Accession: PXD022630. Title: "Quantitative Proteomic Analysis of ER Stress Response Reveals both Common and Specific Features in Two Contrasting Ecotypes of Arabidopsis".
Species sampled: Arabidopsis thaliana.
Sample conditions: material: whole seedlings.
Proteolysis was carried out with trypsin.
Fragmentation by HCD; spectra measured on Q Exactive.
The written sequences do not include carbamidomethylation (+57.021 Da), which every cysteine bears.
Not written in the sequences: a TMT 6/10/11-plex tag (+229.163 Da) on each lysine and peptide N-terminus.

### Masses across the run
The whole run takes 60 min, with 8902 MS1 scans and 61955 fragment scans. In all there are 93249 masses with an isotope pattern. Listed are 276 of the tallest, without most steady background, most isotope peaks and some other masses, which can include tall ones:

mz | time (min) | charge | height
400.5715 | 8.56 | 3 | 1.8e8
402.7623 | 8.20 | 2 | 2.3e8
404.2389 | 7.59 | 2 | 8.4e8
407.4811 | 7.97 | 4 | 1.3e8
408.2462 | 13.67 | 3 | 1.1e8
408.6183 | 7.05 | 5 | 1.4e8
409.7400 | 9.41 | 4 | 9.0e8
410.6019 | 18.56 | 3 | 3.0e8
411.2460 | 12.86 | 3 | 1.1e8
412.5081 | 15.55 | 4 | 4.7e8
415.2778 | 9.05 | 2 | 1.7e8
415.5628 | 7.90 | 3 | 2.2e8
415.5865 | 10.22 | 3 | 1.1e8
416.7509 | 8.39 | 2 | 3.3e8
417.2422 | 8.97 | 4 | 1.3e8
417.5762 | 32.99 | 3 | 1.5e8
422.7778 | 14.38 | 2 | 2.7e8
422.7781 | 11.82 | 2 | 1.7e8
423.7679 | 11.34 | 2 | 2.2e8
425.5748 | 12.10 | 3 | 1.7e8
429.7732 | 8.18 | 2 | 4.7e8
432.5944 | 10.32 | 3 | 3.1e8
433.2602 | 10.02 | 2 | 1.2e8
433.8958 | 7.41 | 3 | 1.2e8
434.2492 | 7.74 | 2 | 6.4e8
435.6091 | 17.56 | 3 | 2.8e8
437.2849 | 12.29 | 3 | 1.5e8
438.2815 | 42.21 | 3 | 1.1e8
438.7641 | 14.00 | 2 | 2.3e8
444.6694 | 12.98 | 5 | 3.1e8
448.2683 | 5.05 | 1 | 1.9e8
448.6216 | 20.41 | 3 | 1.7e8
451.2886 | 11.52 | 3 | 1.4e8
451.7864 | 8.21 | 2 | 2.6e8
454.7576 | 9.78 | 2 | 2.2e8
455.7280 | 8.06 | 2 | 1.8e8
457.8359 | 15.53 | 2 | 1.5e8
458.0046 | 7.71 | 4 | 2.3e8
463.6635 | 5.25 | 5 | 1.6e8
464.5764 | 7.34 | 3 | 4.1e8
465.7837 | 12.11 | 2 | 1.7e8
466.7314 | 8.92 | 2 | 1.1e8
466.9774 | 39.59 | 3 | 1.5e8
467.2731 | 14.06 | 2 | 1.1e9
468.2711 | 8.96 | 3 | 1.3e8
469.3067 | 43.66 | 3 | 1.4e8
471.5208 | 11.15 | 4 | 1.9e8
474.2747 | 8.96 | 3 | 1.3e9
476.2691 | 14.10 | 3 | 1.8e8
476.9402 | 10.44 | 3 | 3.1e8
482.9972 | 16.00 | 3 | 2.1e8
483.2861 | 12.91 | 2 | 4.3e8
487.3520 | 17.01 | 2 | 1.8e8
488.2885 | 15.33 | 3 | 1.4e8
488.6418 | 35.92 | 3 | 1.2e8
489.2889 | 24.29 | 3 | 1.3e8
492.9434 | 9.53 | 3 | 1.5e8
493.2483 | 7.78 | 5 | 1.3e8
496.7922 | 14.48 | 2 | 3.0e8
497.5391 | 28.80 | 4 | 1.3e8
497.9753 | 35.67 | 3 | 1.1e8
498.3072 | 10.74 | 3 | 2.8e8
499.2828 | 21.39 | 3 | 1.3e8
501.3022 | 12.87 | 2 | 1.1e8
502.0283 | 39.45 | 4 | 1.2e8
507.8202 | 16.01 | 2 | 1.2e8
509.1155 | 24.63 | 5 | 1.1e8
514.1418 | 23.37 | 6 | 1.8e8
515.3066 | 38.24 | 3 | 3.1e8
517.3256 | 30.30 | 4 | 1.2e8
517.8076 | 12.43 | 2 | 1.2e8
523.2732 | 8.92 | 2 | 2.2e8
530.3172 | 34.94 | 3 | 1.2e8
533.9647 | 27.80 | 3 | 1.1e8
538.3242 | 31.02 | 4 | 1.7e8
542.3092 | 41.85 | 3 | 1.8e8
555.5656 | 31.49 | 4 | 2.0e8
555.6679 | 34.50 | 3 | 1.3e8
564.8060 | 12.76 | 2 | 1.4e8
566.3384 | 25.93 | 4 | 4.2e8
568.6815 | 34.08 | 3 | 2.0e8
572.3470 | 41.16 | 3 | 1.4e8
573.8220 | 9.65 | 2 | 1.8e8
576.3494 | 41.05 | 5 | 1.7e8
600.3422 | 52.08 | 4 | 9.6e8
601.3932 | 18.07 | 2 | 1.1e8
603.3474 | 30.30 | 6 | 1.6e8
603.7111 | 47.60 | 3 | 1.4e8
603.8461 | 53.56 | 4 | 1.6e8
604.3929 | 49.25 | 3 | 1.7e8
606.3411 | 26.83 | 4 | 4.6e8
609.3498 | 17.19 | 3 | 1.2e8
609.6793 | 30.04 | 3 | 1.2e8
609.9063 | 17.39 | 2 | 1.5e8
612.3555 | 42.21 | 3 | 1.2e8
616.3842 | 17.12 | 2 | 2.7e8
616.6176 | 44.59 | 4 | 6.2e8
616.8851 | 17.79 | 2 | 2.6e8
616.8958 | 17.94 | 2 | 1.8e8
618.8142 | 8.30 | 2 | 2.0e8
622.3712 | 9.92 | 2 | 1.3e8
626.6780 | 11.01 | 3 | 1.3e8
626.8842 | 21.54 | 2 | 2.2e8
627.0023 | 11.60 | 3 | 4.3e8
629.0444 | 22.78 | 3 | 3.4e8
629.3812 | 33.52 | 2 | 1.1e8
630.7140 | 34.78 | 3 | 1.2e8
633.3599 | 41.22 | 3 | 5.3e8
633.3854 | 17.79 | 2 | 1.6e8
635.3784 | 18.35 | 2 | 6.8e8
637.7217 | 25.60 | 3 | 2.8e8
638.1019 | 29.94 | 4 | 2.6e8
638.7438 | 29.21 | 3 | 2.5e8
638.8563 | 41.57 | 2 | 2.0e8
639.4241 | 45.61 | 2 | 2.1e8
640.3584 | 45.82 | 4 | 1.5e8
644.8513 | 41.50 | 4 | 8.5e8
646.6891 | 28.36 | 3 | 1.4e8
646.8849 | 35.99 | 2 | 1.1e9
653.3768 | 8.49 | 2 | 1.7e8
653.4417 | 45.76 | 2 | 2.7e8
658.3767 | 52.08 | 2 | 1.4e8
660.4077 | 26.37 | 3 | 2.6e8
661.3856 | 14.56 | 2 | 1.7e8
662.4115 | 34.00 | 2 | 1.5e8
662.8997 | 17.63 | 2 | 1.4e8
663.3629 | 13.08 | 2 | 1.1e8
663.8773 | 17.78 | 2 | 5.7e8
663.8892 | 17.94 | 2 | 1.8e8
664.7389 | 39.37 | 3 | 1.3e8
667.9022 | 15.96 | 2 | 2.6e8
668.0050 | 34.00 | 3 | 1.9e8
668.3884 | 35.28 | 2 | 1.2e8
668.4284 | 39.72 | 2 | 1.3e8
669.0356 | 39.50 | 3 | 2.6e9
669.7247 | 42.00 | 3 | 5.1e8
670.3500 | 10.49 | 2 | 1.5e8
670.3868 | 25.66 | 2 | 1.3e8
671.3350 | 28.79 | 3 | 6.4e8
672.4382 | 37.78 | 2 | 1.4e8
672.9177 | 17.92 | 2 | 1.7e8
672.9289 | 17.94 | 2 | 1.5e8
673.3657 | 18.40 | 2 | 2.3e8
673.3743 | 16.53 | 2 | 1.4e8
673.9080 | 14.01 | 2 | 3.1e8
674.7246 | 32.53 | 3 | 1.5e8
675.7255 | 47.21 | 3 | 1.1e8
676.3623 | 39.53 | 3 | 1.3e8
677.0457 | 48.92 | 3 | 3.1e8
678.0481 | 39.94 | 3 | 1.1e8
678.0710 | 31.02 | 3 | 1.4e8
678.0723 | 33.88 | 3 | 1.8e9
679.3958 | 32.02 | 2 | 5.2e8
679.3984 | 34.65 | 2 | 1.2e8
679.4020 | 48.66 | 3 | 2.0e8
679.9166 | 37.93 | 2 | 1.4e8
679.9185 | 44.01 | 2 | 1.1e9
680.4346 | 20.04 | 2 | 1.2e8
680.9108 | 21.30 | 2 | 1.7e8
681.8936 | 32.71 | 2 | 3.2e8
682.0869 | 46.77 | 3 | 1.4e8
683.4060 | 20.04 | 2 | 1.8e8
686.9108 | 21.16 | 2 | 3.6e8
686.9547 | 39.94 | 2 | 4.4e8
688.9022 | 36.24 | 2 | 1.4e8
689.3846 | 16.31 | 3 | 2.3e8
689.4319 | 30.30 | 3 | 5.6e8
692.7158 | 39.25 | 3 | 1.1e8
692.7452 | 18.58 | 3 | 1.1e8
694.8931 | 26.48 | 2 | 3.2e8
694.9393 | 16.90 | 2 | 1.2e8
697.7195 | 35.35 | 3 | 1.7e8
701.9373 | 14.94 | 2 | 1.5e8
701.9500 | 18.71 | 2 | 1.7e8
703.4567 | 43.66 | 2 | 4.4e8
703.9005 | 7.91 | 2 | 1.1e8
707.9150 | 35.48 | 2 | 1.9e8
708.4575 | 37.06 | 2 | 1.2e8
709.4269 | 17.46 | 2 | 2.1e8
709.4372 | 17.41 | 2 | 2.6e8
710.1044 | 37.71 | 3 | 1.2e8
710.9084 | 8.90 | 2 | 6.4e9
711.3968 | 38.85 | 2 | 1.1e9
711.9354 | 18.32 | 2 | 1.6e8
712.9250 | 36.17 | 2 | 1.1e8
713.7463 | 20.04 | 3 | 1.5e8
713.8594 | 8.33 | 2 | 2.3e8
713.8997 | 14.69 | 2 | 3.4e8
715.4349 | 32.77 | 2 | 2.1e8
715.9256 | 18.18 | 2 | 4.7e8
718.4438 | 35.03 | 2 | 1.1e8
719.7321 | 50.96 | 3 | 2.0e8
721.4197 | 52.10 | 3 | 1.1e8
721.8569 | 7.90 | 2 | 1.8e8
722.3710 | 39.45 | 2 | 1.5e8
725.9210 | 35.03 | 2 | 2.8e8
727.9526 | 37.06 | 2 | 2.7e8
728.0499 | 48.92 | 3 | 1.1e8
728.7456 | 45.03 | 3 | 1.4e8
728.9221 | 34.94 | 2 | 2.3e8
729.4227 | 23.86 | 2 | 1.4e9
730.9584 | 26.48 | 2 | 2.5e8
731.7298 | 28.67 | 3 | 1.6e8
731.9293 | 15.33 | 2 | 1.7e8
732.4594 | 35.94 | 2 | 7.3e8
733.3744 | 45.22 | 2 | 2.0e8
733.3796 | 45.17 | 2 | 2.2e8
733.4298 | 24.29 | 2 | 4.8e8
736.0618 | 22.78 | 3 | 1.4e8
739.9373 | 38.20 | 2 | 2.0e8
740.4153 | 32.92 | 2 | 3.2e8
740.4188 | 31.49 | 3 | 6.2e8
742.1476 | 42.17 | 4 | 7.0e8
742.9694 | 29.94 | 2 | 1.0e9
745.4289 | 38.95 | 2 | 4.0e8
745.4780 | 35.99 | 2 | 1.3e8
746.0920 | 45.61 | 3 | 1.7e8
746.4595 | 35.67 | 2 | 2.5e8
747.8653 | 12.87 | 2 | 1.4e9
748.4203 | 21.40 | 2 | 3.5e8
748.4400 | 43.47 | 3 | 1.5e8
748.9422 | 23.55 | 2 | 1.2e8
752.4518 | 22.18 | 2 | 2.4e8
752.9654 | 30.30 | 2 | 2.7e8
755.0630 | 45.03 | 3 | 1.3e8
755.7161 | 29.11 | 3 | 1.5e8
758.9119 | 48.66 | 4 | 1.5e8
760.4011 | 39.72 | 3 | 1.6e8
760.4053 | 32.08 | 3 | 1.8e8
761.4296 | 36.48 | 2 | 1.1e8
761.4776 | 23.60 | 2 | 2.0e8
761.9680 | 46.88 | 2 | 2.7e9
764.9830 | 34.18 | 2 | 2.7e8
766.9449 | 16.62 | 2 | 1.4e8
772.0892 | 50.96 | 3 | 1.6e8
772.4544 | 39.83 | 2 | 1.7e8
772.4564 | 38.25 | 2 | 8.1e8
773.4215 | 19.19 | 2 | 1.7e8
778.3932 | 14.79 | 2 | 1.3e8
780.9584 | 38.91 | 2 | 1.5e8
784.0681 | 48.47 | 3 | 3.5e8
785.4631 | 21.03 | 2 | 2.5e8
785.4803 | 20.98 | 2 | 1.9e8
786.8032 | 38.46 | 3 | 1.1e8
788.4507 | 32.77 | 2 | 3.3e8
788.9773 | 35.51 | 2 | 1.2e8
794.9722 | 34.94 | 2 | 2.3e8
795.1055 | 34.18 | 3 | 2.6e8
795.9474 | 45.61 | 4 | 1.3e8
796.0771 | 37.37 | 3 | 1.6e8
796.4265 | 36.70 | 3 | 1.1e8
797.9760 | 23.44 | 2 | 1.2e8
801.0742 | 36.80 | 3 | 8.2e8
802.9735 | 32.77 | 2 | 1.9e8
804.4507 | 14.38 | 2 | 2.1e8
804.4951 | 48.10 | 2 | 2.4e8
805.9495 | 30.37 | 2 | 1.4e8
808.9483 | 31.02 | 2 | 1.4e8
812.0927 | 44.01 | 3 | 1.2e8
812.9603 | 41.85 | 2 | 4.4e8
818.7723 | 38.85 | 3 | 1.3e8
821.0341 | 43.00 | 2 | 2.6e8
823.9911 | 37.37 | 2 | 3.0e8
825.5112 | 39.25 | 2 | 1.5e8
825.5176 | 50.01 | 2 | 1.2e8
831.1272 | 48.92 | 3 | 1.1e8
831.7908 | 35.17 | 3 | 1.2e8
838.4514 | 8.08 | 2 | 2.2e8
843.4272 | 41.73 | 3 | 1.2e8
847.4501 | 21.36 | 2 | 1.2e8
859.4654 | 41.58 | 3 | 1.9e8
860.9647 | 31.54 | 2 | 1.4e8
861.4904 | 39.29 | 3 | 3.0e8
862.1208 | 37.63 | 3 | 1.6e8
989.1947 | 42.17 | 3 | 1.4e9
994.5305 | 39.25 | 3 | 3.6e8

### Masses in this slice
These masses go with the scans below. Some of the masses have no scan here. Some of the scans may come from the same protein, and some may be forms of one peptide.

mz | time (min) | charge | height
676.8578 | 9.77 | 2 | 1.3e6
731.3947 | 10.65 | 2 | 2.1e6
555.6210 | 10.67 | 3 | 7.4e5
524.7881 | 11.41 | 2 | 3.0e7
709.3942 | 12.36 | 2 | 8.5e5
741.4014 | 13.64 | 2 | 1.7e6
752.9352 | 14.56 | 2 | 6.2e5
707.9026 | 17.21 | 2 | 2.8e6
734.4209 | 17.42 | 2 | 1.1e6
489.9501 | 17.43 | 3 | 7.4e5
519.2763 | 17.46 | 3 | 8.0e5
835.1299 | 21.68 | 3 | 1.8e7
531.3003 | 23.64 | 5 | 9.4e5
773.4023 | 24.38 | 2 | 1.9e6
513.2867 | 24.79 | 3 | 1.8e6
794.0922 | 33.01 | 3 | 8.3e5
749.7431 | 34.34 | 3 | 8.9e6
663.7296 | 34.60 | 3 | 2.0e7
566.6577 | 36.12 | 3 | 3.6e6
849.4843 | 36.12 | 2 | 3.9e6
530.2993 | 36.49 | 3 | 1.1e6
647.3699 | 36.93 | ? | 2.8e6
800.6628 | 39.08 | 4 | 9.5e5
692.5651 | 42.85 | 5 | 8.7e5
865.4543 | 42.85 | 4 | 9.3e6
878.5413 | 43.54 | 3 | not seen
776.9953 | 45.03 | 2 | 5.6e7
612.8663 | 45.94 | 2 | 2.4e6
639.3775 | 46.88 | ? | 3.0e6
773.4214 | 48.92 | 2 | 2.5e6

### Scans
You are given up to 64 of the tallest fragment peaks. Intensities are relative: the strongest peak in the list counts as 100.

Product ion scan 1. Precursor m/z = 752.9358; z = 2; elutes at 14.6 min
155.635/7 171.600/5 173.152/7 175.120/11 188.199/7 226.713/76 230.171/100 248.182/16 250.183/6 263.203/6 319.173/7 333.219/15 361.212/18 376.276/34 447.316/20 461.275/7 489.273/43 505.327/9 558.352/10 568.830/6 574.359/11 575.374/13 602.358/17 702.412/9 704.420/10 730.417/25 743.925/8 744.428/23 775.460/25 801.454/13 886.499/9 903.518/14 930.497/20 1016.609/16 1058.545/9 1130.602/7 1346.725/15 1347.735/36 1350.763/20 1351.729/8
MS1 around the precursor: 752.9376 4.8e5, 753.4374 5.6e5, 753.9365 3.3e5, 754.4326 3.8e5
Peak labels: 376.276 (y1 +K), 447.316 (y2 +A), 575.374 (y3 +Q), 704.420 (y4 +E), 775.460 (y5 +A), 903.518 (y6 +Q), 1016.609 (y7 +L), 361.212 (b1 +M), 489.273 (b2 +Q), 602.358 (b3 +L), 730.417 (b4 +Q), 801.454 (b5 +A), 930.497 (b6 +E), 1058.545 (b7 +Q), 558.352 (y3-17), 886.499 (y6-17), 333.219 (a1), 461.275 (a2), 574.359 (a3), 702.412 (a4), 743.925 (prec-18^2), 744.428 (prec-17^2), 230.171 (whole tag)
Suggested sequence: MQLQAEQAK (confidence 99%)
Source protein: Phenylalanine--tRNA ligase beta subunit, cytoplasmic (At1g72550, Q9SGE9)

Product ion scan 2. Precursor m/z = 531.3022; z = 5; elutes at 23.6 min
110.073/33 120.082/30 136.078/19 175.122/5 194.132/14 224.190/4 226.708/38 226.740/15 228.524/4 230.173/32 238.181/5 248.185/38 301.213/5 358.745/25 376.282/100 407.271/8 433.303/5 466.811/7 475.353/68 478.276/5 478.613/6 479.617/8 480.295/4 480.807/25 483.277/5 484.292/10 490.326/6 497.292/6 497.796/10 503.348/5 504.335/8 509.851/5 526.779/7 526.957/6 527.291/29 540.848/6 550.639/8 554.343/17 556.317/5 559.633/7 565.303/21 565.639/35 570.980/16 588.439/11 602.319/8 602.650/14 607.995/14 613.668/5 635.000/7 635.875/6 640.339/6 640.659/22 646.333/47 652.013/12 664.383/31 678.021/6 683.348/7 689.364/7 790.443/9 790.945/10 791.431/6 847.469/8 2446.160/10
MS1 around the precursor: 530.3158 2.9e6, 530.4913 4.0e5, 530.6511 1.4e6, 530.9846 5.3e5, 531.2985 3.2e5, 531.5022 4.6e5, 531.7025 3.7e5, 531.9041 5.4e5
Peak labels: 376.282 (y1 +K), 475.353 (y2 +V), 238.181 (y2^2), 588.439 (y3 +L), 480.295 (y6^2 +QDQ), 689.364 (y15^3), 358.745 (b2^2 +KE), 407.271 (b3^2 +P), 480.807 (b4^2 +F), 554.343 (b5^2 +F), 635.875 (b6^2 +Y), 664.383 (b7^2 +G), 790.443 (b9^2 +HD), 527.291 (b9^3), 847.469 (b10^2 +N), 565.303 (b10^3), 607.995 (b11^3 +Q), 646.333 (b12^3 +D), 110.073 (imm. H), 120.082 (imm. F), 136.078 (imm. Y), 230.173 (whole tag), 565.639 (b10^3 isotope), 790.945 (b9^2 isotope)
Suggested sequence: KEPFFYGHDNQDQLVK (confidence 99%)
Source protein: Casein kinase II subunit alpha-2 (CKA2, Q08466) (or a close relative)

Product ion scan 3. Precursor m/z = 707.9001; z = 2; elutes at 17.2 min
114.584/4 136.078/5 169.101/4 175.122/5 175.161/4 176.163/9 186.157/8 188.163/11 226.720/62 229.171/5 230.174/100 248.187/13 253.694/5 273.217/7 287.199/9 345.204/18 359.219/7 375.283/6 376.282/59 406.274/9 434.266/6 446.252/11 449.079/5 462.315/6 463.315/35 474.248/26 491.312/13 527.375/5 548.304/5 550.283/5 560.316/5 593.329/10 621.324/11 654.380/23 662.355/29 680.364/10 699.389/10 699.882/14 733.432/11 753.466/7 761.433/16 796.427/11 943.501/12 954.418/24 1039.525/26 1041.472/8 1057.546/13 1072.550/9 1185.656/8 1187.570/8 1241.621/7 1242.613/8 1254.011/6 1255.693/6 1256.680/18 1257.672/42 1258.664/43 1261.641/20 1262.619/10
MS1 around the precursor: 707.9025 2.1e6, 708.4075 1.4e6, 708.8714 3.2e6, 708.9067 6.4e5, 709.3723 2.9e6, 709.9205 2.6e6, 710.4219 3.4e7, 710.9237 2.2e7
Peak labels: 376.282 (y1 +K), 491.312 (y2 +D), 654.380 (y3 +Y), 753.466 (y4 +V), 287.199 (b1 +G), 434.266 (b2 +F), 548.304 (b3 +N), 662.355 (b4 +N), 761.433 (b5 +V), 1039.525 (b7 +YD), 406.274 (a2), 733.432 (a5), 699.389 (prec-17^2), 136.078 (imm. Y), 230.174 (whole tag), 699.882 (prec-17^2 isotope)
Suggested sequence: GFNNVYDK (confidence 99%)
Source protein: hypothetical protein (AT9943_LOCUS13278, A0A7G2EVQ0)
Probable co-eluting peptide: DEFSMDSK, 2+, precursor 708.87. Ions: 463.315 (y2), 474.248 (b2), 621.324 (b3), 796.427 (y5), 943.501 (y6), 954.418 (b6), 1041.472 (b7), 1072.550 (y7)

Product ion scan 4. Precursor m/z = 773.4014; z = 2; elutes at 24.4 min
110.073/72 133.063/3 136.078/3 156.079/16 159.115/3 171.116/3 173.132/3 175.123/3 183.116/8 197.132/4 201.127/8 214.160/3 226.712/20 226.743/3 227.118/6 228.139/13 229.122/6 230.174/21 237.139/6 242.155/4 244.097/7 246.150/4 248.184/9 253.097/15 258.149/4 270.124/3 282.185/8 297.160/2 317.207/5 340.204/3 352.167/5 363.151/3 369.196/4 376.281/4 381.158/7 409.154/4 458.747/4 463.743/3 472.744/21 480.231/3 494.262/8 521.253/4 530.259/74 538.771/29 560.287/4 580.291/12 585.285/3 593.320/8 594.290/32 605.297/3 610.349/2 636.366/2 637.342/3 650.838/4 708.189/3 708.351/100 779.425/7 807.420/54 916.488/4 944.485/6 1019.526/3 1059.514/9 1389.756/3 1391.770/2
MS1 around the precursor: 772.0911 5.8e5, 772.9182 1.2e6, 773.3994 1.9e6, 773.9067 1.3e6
Peak labels: 246.150 (y2 +QV), 317.207 (b1 +S), 593.320 (b3 +FE), 708.351 (b4 +D), 807.420 (b5 +V), 944.485 (b6 +H), 472.744 (b6^2), 1059.514 (b7 +D), 530.259 (b7^2), 594.290 (b8^2 +Q), 650.838 (b9^2 +I), 228.139 (y2-18), 229.122 (y2-17), 463.743 (b6-18^2), 521.253 (b7-18^2), 779.425 (a5), 916.488 (a6), 214.160 (QI-28 internal), 237.139 (VH internal), 242.155 (QI internal), 244.097 (DQ internal), 253.097 (HD internal), 352.167 (DVH internal), 381.158 (HDQ internal), 480.231 (VHDQ internal), 110.073 (imm. H), 230.174 (whole tag)
Suggested sequence: SFEDVHDQIQV (confidence 99%)
Source protein: hypothetical protein (AT9943_LOCUS13278, A0A7G2EVQ0)

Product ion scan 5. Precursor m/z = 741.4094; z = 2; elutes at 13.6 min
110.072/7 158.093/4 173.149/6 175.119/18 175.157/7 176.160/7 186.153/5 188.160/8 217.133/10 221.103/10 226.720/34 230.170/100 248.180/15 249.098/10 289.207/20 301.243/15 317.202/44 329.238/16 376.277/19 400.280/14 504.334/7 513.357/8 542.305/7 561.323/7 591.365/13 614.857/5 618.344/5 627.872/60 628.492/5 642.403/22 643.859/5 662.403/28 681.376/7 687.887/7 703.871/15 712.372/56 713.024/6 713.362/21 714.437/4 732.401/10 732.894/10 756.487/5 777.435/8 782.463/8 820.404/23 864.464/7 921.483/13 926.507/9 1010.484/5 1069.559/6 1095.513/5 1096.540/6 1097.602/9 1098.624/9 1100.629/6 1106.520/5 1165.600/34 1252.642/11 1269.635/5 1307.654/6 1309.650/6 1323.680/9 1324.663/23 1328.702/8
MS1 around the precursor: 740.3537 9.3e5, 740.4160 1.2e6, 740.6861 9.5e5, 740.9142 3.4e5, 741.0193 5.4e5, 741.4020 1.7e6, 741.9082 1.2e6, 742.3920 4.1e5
Peak labels: 376.277 (y1 +K), 504.334 (y2 +Q), 591.365 (y3 +S), 662.403 (y4 +A), 777.435 (y5 +D), 864.464 (y6 +S), 921.483 (y7 +G), 1165.600 (y9 +PF), 317.202 (b1 +S), 561.323 (b3 +PF), 618.344 (b4 +G), 820.404 (b6 +SD), 1106.520 (b9 +ASQ), 289.207 (a1), 732.401 (prec-18^2), 732.894 (prec-17^2), 230.170 (whole tag)
Suggested sequence: SPFGSDASQK (confidence 99%)
Source protein: Protein transport protein SEC16A homolog (MAG5, Q9FGK9)

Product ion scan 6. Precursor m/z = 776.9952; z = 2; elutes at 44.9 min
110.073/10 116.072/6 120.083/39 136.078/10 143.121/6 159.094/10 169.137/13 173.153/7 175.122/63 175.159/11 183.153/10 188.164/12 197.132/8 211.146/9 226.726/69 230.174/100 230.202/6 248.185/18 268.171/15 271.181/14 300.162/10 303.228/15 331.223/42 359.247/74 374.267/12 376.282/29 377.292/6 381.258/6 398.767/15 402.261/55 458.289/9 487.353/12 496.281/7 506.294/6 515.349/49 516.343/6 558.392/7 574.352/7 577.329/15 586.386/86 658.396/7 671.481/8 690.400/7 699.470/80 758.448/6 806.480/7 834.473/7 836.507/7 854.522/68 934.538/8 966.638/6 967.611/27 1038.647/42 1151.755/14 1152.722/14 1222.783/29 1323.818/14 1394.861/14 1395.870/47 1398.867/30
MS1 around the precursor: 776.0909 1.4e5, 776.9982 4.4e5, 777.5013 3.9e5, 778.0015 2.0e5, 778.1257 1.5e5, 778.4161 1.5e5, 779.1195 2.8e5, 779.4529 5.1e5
Peak labels: 175.122 (y1 +R), 359.247 (y3 +AL), 658.396 (y6 +ALD), 854.522 (y8 +PV), 967.611 (y9 +L), 1038.647 (y10 +A), 1222.783 (y12 +AI), 331.223 (b1 +T), 402.261 (b2 +A), 515.349 (b3 +I), 586.386 (b4 +A), 699.470 (b5 +L), 966.638 (b8 +PVA), 271.181 (y2-17), 836.507 (y8-18), 303.228 (a1), 374.267 (a2), 487.353 (a3), 558.392 (a4), 671.481 (a5), 169.137 (PV-28 internal), 183.153 (LP-28 internal), 197.132 (PV internal), 211.146 (LP internal), 268.171 (PVA internal), 300.162 (ALD internal), 381.258 (ALPV internal), 496.281 (PVALD internal), 230.174 (whole tag)
Suggested sequence: TAIALPVALDALR (confidence 99%)
Source protein: Peptide-N(4)-(N-acetyl-beta-glucosaminyl)asparagine amidase (PNG1, Q9FGY9)

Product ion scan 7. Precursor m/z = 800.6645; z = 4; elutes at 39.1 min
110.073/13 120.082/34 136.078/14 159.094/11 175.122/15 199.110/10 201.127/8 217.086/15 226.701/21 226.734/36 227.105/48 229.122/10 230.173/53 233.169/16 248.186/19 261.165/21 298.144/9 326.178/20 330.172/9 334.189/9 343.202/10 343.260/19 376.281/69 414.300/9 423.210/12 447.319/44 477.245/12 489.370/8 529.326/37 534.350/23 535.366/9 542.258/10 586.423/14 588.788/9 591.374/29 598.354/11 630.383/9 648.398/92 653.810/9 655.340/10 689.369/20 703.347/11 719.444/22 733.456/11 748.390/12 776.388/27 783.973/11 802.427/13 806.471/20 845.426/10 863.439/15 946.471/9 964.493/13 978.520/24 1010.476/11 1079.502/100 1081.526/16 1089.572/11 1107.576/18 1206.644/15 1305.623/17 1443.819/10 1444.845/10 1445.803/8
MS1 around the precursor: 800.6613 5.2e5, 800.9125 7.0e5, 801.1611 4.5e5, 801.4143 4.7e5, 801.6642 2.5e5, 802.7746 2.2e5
Peak labels: 376.281 (y1 +K), 447.319 (y2 +A), 534.350 (y3 +S), 591.374 (y4 +G), 648.398 (y5 +G), 719.444 (y6 +A), 806.471 (y7 +S), 978.520 (y9 +GD), 1107.576 (y10 +E), 1206.644 (y11 +V), 343.260 (b1 +L), 414.300 (b2 +A), 529.326 (b3 +D), 689.369 (b4 +C), 776.388 (b5 +S), 863.439 (b6 +S), 964.493 (b7 +T), 1079.502 (b8 +D), 1305.623 (b10 +PE), 630.383 (y5-18), 1089.572 (y10-18), 845.426 (b6-18), 946.471 (b7-18), 748.390 (a5), 199.110 (PE-28 internal), 201.127 (EV-28 internal), 217.086 (TD internal), 227.105 (PE internal), 229.122 (EV internal), 233.169 (IF-28 internal), 261.165 (IF internal), 326.178 (PEV internal), 330.172 (SEI internal), 477.245 (SEIF internal), 542.258 (PEVSE internal), 655.340 (PEVSEI internal), 120.082 (imm. F), 230.173 (whole tag)
Suggested sequence: LADCSSTDPEVSEIFIVEGDSAGGSAK (confidence 99%)
Source protein: DNA gyrase subunit B, mitochondrial (GYRBM, Q94BZ7)

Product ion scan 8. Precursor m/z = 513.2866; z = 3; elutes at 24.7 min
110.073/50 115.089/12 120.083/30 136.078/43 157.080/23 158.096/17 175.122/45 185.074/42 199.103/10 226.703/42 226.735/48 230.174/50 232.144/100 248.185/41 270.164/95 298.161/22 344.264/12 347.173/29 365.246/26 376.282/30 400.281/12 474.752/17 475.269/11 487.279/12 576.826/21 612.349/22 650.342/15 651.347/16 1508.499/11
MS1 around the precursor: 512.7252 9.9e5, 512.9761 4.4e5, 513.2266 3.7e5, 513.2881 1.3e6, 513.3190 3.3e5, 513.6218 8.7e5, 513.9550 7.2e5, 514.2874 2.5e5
Peak labels: no ion series assigned
Suggested sequence: no peptide assigned

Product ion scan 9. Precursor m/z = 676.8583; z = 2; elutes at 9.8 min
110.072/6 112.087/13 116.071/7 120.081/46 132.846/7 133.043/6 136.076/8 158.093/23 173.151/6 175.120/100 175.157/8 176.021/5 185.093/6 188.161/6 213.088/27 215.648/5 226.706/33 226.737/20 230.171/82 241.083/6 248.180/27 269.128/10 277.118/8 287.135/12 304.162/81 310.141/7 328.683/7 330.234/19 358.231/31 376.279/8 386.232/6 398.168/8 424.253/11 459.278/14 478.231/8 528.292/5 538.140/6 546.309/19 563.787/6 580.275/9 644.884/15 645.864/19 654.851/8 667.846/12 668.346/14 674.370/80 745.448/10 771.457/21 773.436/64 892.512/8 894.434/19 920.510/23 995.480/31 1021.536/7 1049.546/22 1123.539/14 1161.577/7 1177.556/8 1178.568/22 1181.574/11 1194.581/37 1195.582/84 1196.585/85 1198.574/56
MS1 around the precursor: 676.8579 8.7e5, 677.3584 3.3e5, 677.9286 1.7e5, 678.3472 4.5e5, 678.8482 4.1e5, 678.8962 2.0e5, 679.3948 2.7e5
Peak labels: 175.120 (y1 +R), 304.162 (y2 +E), 580.275 (y4 +FE), 894.434 (y7 +SQV), 995.480 (y8 +T), 358.231 (b1 +Q), 459.278 (b2 +T), 546.309 (b3 +S), 674.370 (b4 +Q), 773.436 (b5 +V), 920.510 (b6 +F), 1049.546 (b7 +E), 158.093 (y1-17), 287.135 (y2-17), 1161.577 (b8-17), 330.234 (a1), 745.448 (a5), 892.512 (a6), 667.846 (prec-18^2), 668.346 (prec-17^2), 277.118 (FE internal), 112.087 (imm. R-17), 120.081 (imm. F), 230.171 (whole tag)
Suggested sequence: QTSQVFEER (confidence 99%)
Source protein: Peptide-N(4)-(N-acetyl-beta-glucosaminyl)asparagine amidase (PNG1, Q9FGY9)

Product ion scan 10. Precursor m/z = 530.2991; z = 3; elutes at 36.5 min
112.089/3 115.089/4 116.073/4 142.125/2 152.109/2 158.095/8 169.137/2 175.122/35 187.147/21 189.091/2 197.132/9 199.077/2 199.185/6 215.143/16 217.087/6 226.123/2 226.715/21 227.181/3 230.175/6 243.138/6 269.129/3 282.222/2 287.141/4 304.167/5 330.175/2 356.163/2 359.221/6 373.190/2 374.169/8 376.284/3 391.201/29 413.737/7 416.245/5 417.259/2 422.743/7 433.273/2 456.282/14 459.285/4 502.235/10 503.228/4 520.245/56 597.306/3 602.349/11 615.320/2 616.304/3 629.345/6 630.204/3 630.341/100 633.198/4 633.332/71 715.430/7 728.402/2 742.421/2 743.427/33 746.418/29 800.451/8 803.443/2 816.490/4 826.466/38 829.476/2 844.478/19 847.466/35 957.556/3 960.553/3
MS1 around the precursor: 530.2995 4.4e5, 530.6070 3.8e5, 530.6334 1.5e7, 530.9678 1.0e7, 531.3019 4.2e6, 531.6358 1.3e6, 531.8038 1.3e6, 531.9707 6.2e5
Peak labels: no ion series assigned
Suggested sequence: no confident match

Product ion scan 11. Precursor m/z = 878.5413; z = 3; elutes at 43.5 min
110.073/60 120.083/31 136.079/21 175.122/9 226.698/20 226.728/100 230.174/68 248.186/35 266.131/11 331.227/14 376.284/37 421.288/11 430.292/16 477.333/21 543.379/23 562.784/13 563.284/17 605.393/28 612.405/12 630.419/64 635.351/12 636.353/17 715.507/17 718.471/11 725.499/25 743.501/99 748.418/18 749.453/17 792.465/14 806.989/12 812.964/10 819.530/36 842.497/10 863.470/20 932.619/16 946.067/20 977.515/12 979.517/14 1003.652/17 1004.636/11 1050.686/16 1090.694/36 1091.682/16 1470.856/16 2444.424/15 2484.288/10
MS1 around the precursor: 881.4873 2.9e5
Peak labels: 376.284 (y1 +K), 477.333 (y2 +T), 605.393 (y3 +Q), 718.471 (y4 +L), 819.530 (y5 +T), 932.619 (y6 +I), 1003.652 (y7 +A), 1090.694 (y8 +S), 1470.856 (y12), 792.465 (y13^2 +I), 946.067 (y16^2 +PPI), 331.227 (b1 +T), 430.292 (b2 +V), 543.379 (b3 +L), 630.419 (b4 +S), 743.501 (b5 +L), 1050.686 (b8 +PPI), 612.405 (b4-18), 725.499 (b5-18), 806.989 (b14-18^2), 842.497 (b15-18^2), 715.507 (a5), 266.131 (GAH internal), 421.288 (LPPI internal), 110.073 (imm. H), 230.174 (whole tag), 1091.682 (y8 isotope)
Suggested sequence: TVLSLPPIIN[Deamidated]GAHSAITLQTK (confidence 90%)
Source protein: Phenylalanine--tRNA ligase beta subunit, cytoplasmic (At1g72550, Q9SGE9)

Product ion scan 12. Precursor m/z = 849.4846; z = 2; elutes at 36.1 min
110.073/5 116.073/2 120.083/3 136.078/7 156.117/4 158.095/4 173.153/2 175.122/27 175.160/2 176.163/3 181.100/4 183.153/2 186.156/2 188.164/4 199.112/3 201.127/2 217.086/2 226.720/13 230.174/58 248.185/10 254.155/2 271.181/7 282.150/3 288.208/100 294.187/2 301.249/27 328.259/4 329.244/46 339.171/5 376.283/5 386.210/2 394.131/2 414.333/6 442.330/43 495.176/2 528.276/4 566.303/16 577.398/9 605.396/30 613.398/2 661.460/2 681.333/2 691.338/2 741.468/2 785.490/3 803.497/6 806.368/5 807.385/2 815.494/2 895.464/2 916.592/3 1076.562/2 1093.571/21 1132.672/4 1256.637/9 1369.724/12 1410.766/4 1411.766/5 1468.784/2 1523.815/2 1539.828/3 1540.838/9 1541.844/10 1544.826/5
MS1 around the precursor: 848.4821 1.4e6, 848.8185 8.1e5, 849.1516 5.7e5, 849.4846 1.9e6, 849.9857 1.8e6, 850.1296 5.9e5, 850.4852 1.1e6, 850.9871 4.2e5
Peak labels: 175.122 (y1 +R), 288.208 (y2 +I), 566.303 (y4 +YD), 681.333 (y5 +D), 895.464 (y7 +LT), 1093.571 (y9 +PT), 1256.637 (y10 +Y), 1369.724 (y11 +L), 329.244 (b1 +V), 442.330 (b2 +L), 605.396 (b3 +Y), 803.497 (b5 +PT), 916.592 (b6 +L), 1132.672 (b8 +TD), 1410.766 (b10 +YD), 158.095 (y1-17), 271.181 (y2-17), 386.210 (y3-17), 785.490 (b5-18), 301.249 (a1), 414.333 (a2), 577.398 (a3), 181.100 (PT-18 internal), 199.112 (PT internal), 217.086 (TD internal), 394.131 (DYD internal), 495.176 (TDYD internal), 528.276 (PTLTD internal), 691.338 (PTLTDY internal), 136.078 (imm. Y), 230.174 (whole tag), 1411.766 (b10 isotope)
Suggested sequence: VLYPTLTDYDIR (confidence 99%)
Source protein: Casein kinase II subunit alpha-2 (CKA2, Q08466) (or a close relative)

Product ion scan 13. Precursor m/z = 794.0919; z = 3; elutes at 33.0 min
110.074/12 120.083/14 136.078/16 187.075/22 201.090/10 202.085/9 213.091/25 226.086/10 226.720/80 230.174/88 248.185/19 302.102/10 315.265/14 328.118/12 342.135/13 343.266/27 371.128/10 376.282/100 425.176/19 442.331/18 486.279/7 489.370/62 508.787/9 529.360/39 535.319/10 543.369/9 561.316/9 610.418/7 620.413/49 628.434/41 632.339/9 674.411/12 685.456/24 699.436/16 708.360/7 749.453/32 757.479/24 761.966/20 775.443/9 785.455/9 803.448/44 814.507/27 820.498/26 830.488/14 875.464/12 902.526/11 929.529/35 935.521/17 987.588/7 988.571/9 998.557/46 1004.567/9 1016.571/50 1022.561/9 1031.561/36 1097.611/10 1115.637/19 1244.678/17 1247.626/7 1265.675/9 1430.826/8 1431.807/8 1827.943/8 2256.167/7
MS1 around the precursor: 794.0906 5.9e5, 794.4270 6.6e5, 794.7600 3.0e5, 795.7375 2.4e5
Peak labels: 376.282 (y1 +K), 489.370 (y2 +L), 620.413 (y3 +M), 749.453 (y4 +E), 820.498 (y5 +A), 935.521 (y6 +D), 1022.561 (y7 +S), 343.266 (b1 +L), 442.331 (b2 +V), 529.360 (b3 +S), 628.434 (b4 +V), 685.456 (b5 +G), 814.507 (b6 +E), 929.529 (b7 +D), 1016.571 (b8 +S), 1115.637 (b9 +V), 1244.678 (b10 +E), 1247.626 (y9-18), 610.418 (b4-18), 998.557 (b8-18), 1097.611 (b9-18), 315.265 (a1), 988.571 (a8), 187.075 (GE internal), 201.090 (AE internal), 202.085 (NS internal), 302.102 (GED internal), 230.174 (whole tag)
Suggested sequence: LVSVGEDSVENSDAEMLK (confidence 99%)
Source protein: Peptide-N(4)-(N-acetyl-beta-glucosaminyl)asparagine amidase (PNG1, Q9FGY9)

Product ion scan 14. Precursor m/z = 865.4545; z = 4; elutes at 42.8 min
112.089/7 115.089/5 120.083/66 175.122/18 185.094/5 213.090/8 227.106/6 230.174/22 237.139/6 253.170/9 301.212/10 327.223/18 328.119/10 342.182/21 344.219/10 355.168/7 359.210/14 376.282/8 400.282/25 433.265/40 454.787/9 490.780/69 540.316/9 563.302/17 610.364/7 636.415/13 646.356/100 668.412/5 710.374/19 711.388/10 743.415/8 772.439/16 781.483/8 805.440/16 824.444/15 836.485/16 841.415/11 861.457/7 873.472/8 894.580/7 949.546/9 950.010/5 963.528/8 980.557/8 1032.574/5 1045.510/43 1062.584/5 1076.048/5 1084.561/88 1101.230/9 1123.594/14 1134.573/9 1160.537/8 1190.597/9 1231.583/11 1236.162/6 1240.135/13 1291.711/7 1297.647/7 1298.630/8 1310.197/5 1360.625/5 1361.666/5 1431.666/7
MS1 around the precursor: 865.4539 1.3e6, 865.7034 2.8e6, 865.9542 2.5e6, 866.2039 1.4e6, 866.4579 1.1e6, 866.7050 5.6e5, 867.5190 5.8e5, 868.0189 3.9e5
Peak labels: 175.122 (y1 +R), 359.210 (y3 +PS), 563.302 (y5 +GF), 710.374 (y6 +F), 841.415 (y7 +M), 1045.510 (y9 +GF), 1160.537 (y10 +D), 1231.583 (y11 +A), 1360.625 (y12 +E), 1431.666 (y13 +A), 1084.561 (y19^2), 1190.597 (y21^2 +PD), 1240.135 (y22^2 +V), 1297.647 (y23^2 +D), 301.212 (b1 +A), 400.282 (b2 +V), 327.223 (b4^2 +PR), 433.265 (b6^2 +PD), 980.557 (b7 +D), 490.780 (b7^2), 540.316 (b8^2 +V), 1291.711 (b10 +PD), 646.356 (b10^2), 743.415 (b18^3), 805.440 (b20^3 +AD), 1236.162 (b21^2 +G), 824.444 (b21^3), 873.472 (b22^3 +F), 342.182 (y3-17), 1076.048 (y19-17^2), 636.415 (b4-17), 963.528 (b7-17), 1062.584 (b8-17), 772.439 (b12-17^2), 185.094 (PS internal), 213.090 (PD internal), 227.106 (PE internal), 328.119 (PDD internal), 355.168 (PEQ internal), 112.089 (imm. R-17), 120.083 (imm. F), 230.174 (whole tag), 711.388 (y6 isotope)
Suggested sequence: AVPRPDDVPDIRPEQLAEADGFMFGFPSR (confidence 99%)
Source protein: Probable NAD(P)H dehydrogenase (quinone) FQR1-like 3 (At5g58800, Q9LUX9)
Probable co-eluting peptide: NPLNILPSFEK, 2+, precursor 865.53. Ions: 376.282 (y1), 668.412 (b4), 781.483 (b5), 836.485 (y5), 894.580 (b6)

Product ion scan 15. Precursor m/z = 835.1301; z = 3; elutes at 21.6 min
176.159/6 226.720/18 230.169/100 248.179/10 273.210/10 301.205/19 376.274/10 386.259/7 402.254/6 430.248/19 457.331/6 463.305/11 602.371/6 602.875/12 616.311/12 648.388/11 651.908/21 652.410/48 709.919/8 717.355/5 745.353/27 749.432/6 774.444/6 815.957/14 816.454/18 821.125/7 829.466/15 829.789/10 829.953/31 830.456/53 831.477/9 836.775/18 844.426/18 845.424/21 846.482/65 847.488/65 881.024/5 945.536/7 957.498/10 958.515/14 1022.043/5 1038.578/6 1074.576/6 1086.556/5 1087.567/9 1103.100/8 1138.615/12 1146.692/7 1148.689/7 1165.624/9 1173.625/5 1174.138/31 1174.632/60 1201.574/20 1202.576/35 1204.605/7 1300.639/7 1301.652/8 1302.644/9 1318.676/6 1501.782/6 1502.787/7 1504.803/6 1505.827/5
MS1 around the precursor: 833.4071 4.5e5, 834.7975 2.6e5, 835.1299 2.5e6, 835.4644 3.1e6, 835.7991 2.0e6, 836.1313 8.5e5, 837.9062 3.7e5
Peak labels: no ion series assigned
Suggested sequence: unidentified

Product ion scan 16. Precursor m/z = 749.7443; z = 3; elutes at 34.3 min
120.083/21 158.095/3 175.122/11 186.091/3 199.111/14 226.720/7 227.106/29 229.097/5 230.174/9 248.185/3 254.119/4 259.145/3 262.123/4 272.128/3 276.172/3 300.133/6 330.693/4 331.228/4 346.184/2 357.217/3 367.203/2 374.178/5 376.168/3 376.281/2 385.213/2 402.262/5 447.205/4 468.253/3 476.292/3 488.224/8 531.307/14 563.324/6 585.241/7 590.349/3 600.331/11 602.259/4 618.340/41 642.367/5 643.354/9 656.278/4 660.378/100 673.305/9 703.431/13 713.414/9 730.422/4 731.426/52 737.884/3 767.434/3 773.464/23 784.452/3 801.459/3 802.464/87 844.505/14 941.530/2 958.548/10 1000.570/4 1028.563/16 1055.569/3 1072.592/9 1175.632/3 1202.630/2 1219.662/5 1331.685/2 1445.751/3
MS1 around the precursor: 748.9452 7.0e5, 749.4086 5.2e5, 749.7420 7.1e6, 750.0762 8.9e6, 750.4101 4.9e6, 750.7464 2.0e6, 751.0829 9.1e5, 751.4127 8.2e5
Peak labels: no ion series assigned
Suggested sequence: no peptide assigned

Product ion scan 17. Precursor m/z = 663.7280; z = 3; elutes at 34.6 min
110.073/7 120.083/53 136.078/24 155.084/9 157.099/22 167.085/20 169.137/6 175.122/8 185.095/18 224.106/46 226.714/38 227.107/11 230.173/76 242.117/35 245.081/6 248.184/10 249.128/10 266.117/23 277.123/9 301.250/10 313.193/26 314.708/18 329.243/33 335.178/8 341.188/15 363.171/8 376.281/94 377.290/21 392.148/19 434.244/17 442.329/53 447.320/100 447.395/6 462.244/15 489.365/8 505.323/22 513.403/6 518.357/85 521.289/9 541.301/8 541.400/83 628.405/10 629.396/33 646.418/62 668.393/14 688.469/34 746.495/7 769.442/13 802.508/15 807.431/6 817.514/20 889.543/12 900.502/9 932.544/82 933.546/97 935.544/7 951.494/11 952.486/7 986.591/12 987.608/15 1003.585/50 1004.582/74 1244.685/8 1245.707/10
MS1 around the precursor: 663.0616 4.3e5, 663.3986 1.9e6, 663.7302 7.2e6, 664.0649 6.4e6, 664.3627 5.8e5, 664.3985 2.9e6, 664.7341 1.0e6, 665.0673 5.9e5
Peak labels: 376.281 (y1 +K), 447.320 (y2 +A), 518.357 (y3 +A), 646.418 (y4 +Q), 802.508 (y6 +GV), 889.543 (y7 +S), 986.591 (y8 +P), 329.243 (b1 +V), 442.329 (b2 +L), 541.400 (b3 +V), 688.469 (b4 +F), 817.514 (b5 +E), 932.544 (b6 +D), 1003.585 (b7 +A), 1244.685 (b10 +PSG), 628.405 (y4-18), 629.396 (y4-17), 301.250 (a1), 513.403 (a3), 157.099 (GV internal), 167.085 (PS-18 internal), 185.095 (PS internal), 224.106 (PSG-18 internal), 242.117 (PSG internal), 245.081 (ED internal), 249.128 (FE-28 internal), 277.123 (FE internal), 341.188 (PSGV internal), 392.148 (FED internal), 120.083 (imm. F), 230.173 (whole tag), 377.290 (y1 isotope), 933.546 (b6 isotope), 987.608 (y8 isotope), 1245.707 (b10 isotope)
Suggested sequence: VLVFEDAPSGVQAAK (confidence 99%)
Source protein: (DL)-glycerol-3-phosphatase 1, mitochondrial (GPP1, F4JTE7)

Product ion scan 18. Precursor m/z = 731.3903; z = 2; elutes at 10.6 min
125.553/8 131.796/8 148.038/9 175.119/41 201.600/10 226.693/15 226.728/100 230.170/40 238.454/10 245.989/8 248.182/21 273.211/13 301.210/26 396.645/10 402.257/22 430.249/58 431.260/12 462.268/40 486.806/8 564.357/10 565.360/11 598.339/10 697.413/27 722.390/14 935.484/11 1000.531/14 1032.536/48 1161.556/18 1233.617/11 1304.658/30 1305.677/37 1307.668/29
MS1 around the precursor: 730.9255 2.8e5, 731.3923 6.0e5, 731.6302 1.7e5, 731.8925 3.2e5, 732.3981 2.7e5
Peak labels: 175.119 (y1 +R), 462.268 (y4 +SLS), 935.484 (y9), 1032.536 (y10 +P), 1161.556 (y11 +E), 301.210 (b1 +A), 430.249 (b2 +E), 598.339 (b4 +PA), 697.413 (b5 +V), 1000.531 (b8 +TSD), 273.211 (a1), 402.257 (a2), 722.390 (prec-18^2), 230.170 (whole tag), 431.260 (b2 isotope)
Suggested sequence: AEPAVTSDSLSR (confidence 90%)
Source protein: Protein transport protein SEC16A homolog (MAG5, Q9FGK9)

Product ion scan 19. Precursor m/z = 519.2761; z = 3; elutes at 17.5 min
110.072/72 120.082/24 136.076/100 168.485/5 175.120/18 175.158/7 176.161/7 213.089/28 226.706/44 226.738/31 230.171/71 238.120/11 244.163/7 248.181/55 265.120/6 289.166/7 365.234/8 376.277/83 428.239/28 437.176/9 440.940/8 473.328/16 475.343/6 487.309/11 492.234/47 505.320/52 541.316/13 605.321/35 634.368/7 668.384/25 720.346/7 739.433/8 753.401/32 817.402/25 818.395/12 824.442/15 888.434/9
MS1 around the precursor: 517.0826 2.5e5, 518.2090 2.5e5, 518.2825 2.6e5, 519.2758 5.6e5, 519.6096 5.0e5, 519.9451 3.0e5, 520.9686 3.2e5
Peak labels: 376.277 (y1 +K), 505.320 (y2 +E), 668.384 (y3 +Y), 739.433 (y4 +A), 492.234 (b2 +M[Oxidation]D), 605.321 (b3 +L), 817.402 (b5 +PD), 888.434 (b6 +A), 487.309 (y2-18), 244.163 (y2-18^2), 428.239 (b2-64), 541.316 (b3-64), 753.401 (b5-64), 824.442 (b6-64), 213.089 (PD internal), 136.076 (imm. Y), 230.171 (whole tag), 818.395 (b5 isotope)
Suggested sequence: M[Oxidation]DLPDAYEK (confidence 90%)
Source protein: GTP-binding protein OBGC, chloroplastic (OBGL, Q8L7L0)

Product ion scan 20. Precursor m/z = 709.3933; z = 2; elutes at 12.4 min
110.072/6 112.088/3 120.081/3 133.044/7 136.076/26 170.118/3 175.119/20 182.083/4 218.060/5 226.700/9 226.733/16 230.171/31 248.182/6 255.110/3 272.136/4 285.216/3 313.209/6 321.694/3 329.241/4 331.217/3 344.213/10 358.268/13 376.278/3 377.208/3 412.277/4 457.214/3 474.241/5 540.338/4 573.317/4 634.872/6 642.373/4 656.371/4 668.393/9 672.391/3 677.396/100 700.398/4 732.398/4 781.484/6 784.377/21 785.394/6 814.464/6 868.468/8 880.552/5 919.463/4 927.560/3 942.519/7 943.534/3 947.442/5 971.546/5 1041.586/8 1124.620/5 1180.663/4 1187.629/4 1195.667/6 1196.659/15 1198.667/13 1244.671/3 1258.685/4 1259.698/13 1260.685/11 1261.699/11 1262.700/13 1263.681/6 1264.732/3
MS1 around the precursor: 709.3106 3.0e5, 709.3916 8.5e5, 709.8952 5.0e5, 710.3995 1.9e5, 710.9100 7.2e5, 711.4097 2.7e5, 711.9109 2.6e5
Peak labels: 175.119 (y1 +R), 474.241 (y5), 573.317 (y6 +V), 814.464 (y8 +QL), 942.519 (y9 +Q), 1041.586 (y10 +V), 377.208 (b1 +M[Oxidation]), 732.398 (b4 +VQQ), 272.136 (y2-17), 457.214 (y5-17), 412.277 (b2-64), 540.338 (b3-64), 668.393 (b4-64), 781.484 (b5-64), 880.552 (b6-64), 677.396 (prec-64^2), 700.398 (prec-18^2), 112.088 (imm. R-17), 230.171 (whole tag), 943.534 (y9 isotope)
Suggested sequence: M[Oxidation]VQQLVGGANR (confidence 90%)
Source protein: DEAD-box ATP-dependent RNA helicase 47, mitochondrial (RH47, Q8W4E1)

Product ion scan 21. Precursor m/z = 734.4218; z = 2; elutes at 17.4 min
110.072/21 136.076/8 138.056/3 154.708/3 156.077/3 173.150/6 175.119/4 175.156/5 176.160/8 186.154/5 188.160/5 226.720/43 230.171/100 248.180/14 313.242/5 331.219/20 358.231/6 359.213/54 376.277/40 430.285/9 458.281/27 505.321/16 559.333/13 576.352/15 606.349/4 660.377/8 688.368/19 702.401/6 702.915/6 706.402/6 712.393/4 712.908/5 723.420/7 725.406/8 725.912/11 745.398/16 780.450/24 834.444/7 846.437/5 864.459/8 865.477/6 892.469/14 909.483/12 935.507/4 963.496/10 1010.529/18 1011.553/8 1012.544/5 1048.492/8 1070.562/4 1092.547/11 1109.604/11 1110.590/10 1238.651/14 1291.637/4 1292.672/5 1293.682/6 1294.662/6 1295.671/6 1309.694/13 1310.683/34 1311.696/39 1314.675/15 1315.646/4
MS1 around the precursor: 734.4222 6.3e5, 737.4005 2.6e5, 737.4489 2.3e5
Peak labels: 376.277 (y1 +K), 505.321 (y2 +E), 576.352 (y3 +A), 723.420 (y4 +F), 780.450 (y5 +G), 909.483 (y6 +E), 1010.529 (y7 +T), 1109.604 (y8 +V), 359.213 (b1 +E), 458.281 (b2 +V), 559.333 (b3 +T), 688.368 (b4 +E), 745.398 (b5 +G), 892.469 (b6 +F), 963.496 (b7 +A), 1092.547 (b8 +E), 706.402 (y4-17), 331.219 (a1), 430.285 (a2), 660.377 (a4), 864.459 (a6), 935.507 (a7), 725.406 (prec-18^2), 725.912 (prec-17^2), 230.171 (whole tag), 865.477 (a6 isotope), 1110.590 (y8 isotope)
Suggested sequence: EVTEGFAEK (confidence 99%)
Source protein: Peroxisomal OPC-8:0-CoA ligase 1 (4CLL5, Q84P21)

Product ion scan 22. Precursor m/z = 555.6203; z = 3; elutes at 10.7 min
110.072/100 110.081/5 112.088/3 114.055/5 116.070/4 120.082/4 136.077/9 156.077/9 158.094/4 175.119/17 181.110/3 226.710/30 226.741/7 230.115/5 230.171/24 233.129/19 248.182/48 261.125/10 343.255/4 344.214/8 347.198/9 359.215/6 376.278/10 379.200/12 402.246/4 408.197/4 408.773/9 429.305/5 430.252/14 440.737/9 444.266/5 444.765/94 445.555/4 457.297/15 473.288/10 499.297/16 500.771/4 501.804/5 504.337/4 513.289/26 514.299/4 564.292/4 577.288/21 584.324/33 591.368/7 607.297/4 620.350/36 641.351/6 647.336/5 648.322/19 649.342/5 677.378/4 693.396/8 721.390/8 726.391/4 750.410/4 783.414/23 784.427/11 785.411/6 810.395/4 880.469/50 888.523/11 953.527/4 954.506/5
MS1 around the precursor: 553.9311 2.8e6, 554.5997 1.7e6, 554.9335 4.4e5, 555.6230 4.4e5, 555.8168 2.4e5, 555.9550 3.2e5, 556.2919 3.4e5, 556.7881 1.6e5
Peak labels: 175.119 (y1 +R), 402.246 (y3 +QV), 473.288 (y4 +A), 620.350 (y5 +F), 783.414 (y6 +Y), 880.469 (y7 +P), 440.737 (y7^2), 359.215 (b1 +E), 430.252 (b2 +A), 577.288 (b3 +M[Oxidation]), 648.322 (b4 +A), 158.094 (y1-17), 513.289 (b3-64), 584.324 (b4-64), 721.390 (b5-64), 408.197 (PYF internal), 607.297 (PYFAQ internal), 110.072 (imm. H), 112.088 (imm. R-17), 120.082 (imm. F), 136.077 (imm. Y), 230.171 (whole tag), 514.299 (b3-64 isotope), 784.427 (y6 isotope)
Suggested sequence: EAM[Oxidation]AHPYFAQVR (confidence 90%)
Source protein: Casein kinase II subunit alpha-2 (CKA2, Q08466)

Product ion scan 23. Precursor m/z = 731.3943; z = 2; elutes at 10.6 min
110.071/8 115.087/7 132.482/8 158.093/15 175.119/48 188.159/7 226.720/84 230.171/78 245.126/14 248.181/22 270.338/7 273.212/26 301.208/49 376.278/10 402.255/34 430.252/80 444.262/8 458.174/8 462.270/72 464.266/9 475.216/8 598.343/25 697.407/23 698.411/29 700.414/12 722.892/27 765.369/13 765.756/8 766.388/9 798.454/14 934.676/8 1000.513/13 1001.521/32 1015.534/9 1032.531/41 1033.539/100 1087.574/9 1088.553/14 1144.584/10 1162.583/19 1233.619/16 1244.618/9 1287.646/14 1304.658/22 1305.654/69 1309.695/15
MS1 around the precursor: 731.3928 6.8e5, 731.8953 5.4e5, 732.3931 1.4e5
The same precursor as scan 18 and at about the same time. Recurring here: scan 18's b1, b2, b4, b5, b8, y1, y4 and y10.
Peak labels: 175.119 (y1 +R), 462.270 (y4 +SLS), 765.369 (y7 +TSD), 1032.531 (y10 +PAV), 301.208 (b1 +A), 430.252 (b2 +E), 598.343 (b4 +PA), 697.407 (b5 +V), 798.454 (b6 +T), 1000.513 (b8 +SD), 1287.646 (b11 +SLS), 158.093 (y1-17), 245.126 (y2-17), 444.262 (y4-18), 273.212 (a1), 402.255 (a2), 722.892 (prec-17^2), 230.171 (whole tag)
Suggested sequence: AEPAVTSDSLSR (confidence 99%)
Source protein: Protein transport protein SEC16A homolog (MAG5, Q9FGK9)

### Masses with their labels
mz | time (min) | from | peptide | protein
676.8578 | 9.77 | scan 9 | QTSQVFEER | PNG1
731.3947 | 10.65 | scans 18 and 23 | AEPAVTSDSLSR | MAG5
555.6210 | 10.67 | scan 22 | EAM[Oxidation]AHPYFAQVR | CKA2
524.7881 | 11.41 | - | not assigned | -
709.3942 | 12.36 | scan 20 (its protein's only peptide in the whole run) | M[Oxidation]VQQLVGGANR | RH47 (rests on one peptide)
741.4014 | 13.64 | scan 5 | SPFGSDASQK | MAG5
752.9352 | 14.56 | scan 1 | MQLQAEQAK | At1g72550
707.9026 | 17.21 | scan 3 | GFNNVYDK | hypothetical protein (A0A7G2EVQ0)
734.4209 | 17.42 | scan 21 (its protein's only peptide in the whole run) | EVTEGFAEK | 4CLL5 (rests on one peptide)
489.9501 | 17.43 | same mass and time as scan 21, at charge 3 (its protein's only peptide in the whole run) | EVTEGFAEK | 4CLL5 (rests on one peptide)
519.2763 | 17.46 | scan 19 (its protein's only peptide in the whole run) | M[Oxidation]DLPDAYEK | OBGL (rests on one peptide)
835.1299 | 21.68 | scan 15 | not assigned | -
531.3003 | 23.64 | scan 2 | KEPFFYGHDNQDQLVK | CKA2 (or a close relative)
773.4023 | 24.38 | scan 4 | SFEDVHDQIQV | hypothetical protein (A0A7G2EVQ0)
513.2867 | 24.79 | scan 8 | not assigned | -
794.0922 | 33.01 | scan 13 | LVSVGEDSVENSDAEMLK | PNG1
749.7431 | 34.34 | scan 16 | not assigned | -
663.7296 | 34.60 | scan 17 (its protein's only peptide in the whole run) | VLVFEDAPSGVQAAK | GPP1 (rests on one peptide)
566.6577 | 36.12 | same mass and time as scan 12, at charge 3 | VLYPTLTDYDIR | CKA2 (or a close relative)
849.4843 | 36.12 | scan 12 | VLYPTLTDYDIR | CKA2 (or a close relative)
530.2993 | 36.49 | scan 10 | not assigned | -
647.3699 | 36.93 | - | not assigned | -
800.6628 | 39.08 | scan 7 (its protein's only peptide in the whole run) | LADCSSTDPEVSEIFIVEGDSAGGSAK | GYRBM (rests on one peptide)
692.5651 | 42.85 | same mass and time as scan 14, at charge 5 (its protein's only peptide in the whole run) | AVPRPDDVPDIRPEQLAEADGFMFGFPSR | At5g58800 (rests on one peptide)
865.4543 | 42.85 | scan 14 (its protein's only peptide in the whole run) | AVPRPDDVPDIRPEQLAEADGFMFGFPSR | At5g58800 (rests on one peptide)
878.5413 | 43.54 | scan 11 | TVLSLPPIIN[Deamidated]GAHSAITLQTK | At1g72550
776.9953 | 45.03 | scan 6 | TAIALPVALDALR | PNG1
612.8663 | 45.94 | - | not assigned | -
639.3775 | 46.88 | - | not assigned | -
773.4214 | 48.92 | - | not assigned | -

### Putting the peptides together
- Scans 1 and 11: 2 peptides of Phenylalanine--tRNA ligase beta subunit, cytoplasmic (At1g72550, Q9SGE9). These scans cover residues 230-250 and 335-343 of its 598 residues.
- Scans 2, 12 and 22: 3 peptides of Casein kinase II subunit alpha-2 (CKA2, Q08466). These scans cover residues 188-199, 294-309 and 382-393 of its 403 residues. 2 of the peptides could also come from a close relative.
- Scans 3 and 4: 2 peptides of hypothetical protein (AT9943_LOCUS13278, A0A7G2EVQ0). These scans cover residues 369-376 and 511-521 of its 521 residues.
- Scans 5, 18 and 23: 2 peptides of Protein transport protein SEC16A homolog (MAG5, Q9FGK9). These scans cover residues 425-436 and 649-658 of its 1350 residues.
- Scans 6, 9 and 13: 3 peptides of Peptide-N(4)-(N-acetyl-beta-glucosaminyl)asparagine amidase (PNG1, Q9FGY9). These scans cover residues 69-86, 539-551 and 667-675 of its 721 residues.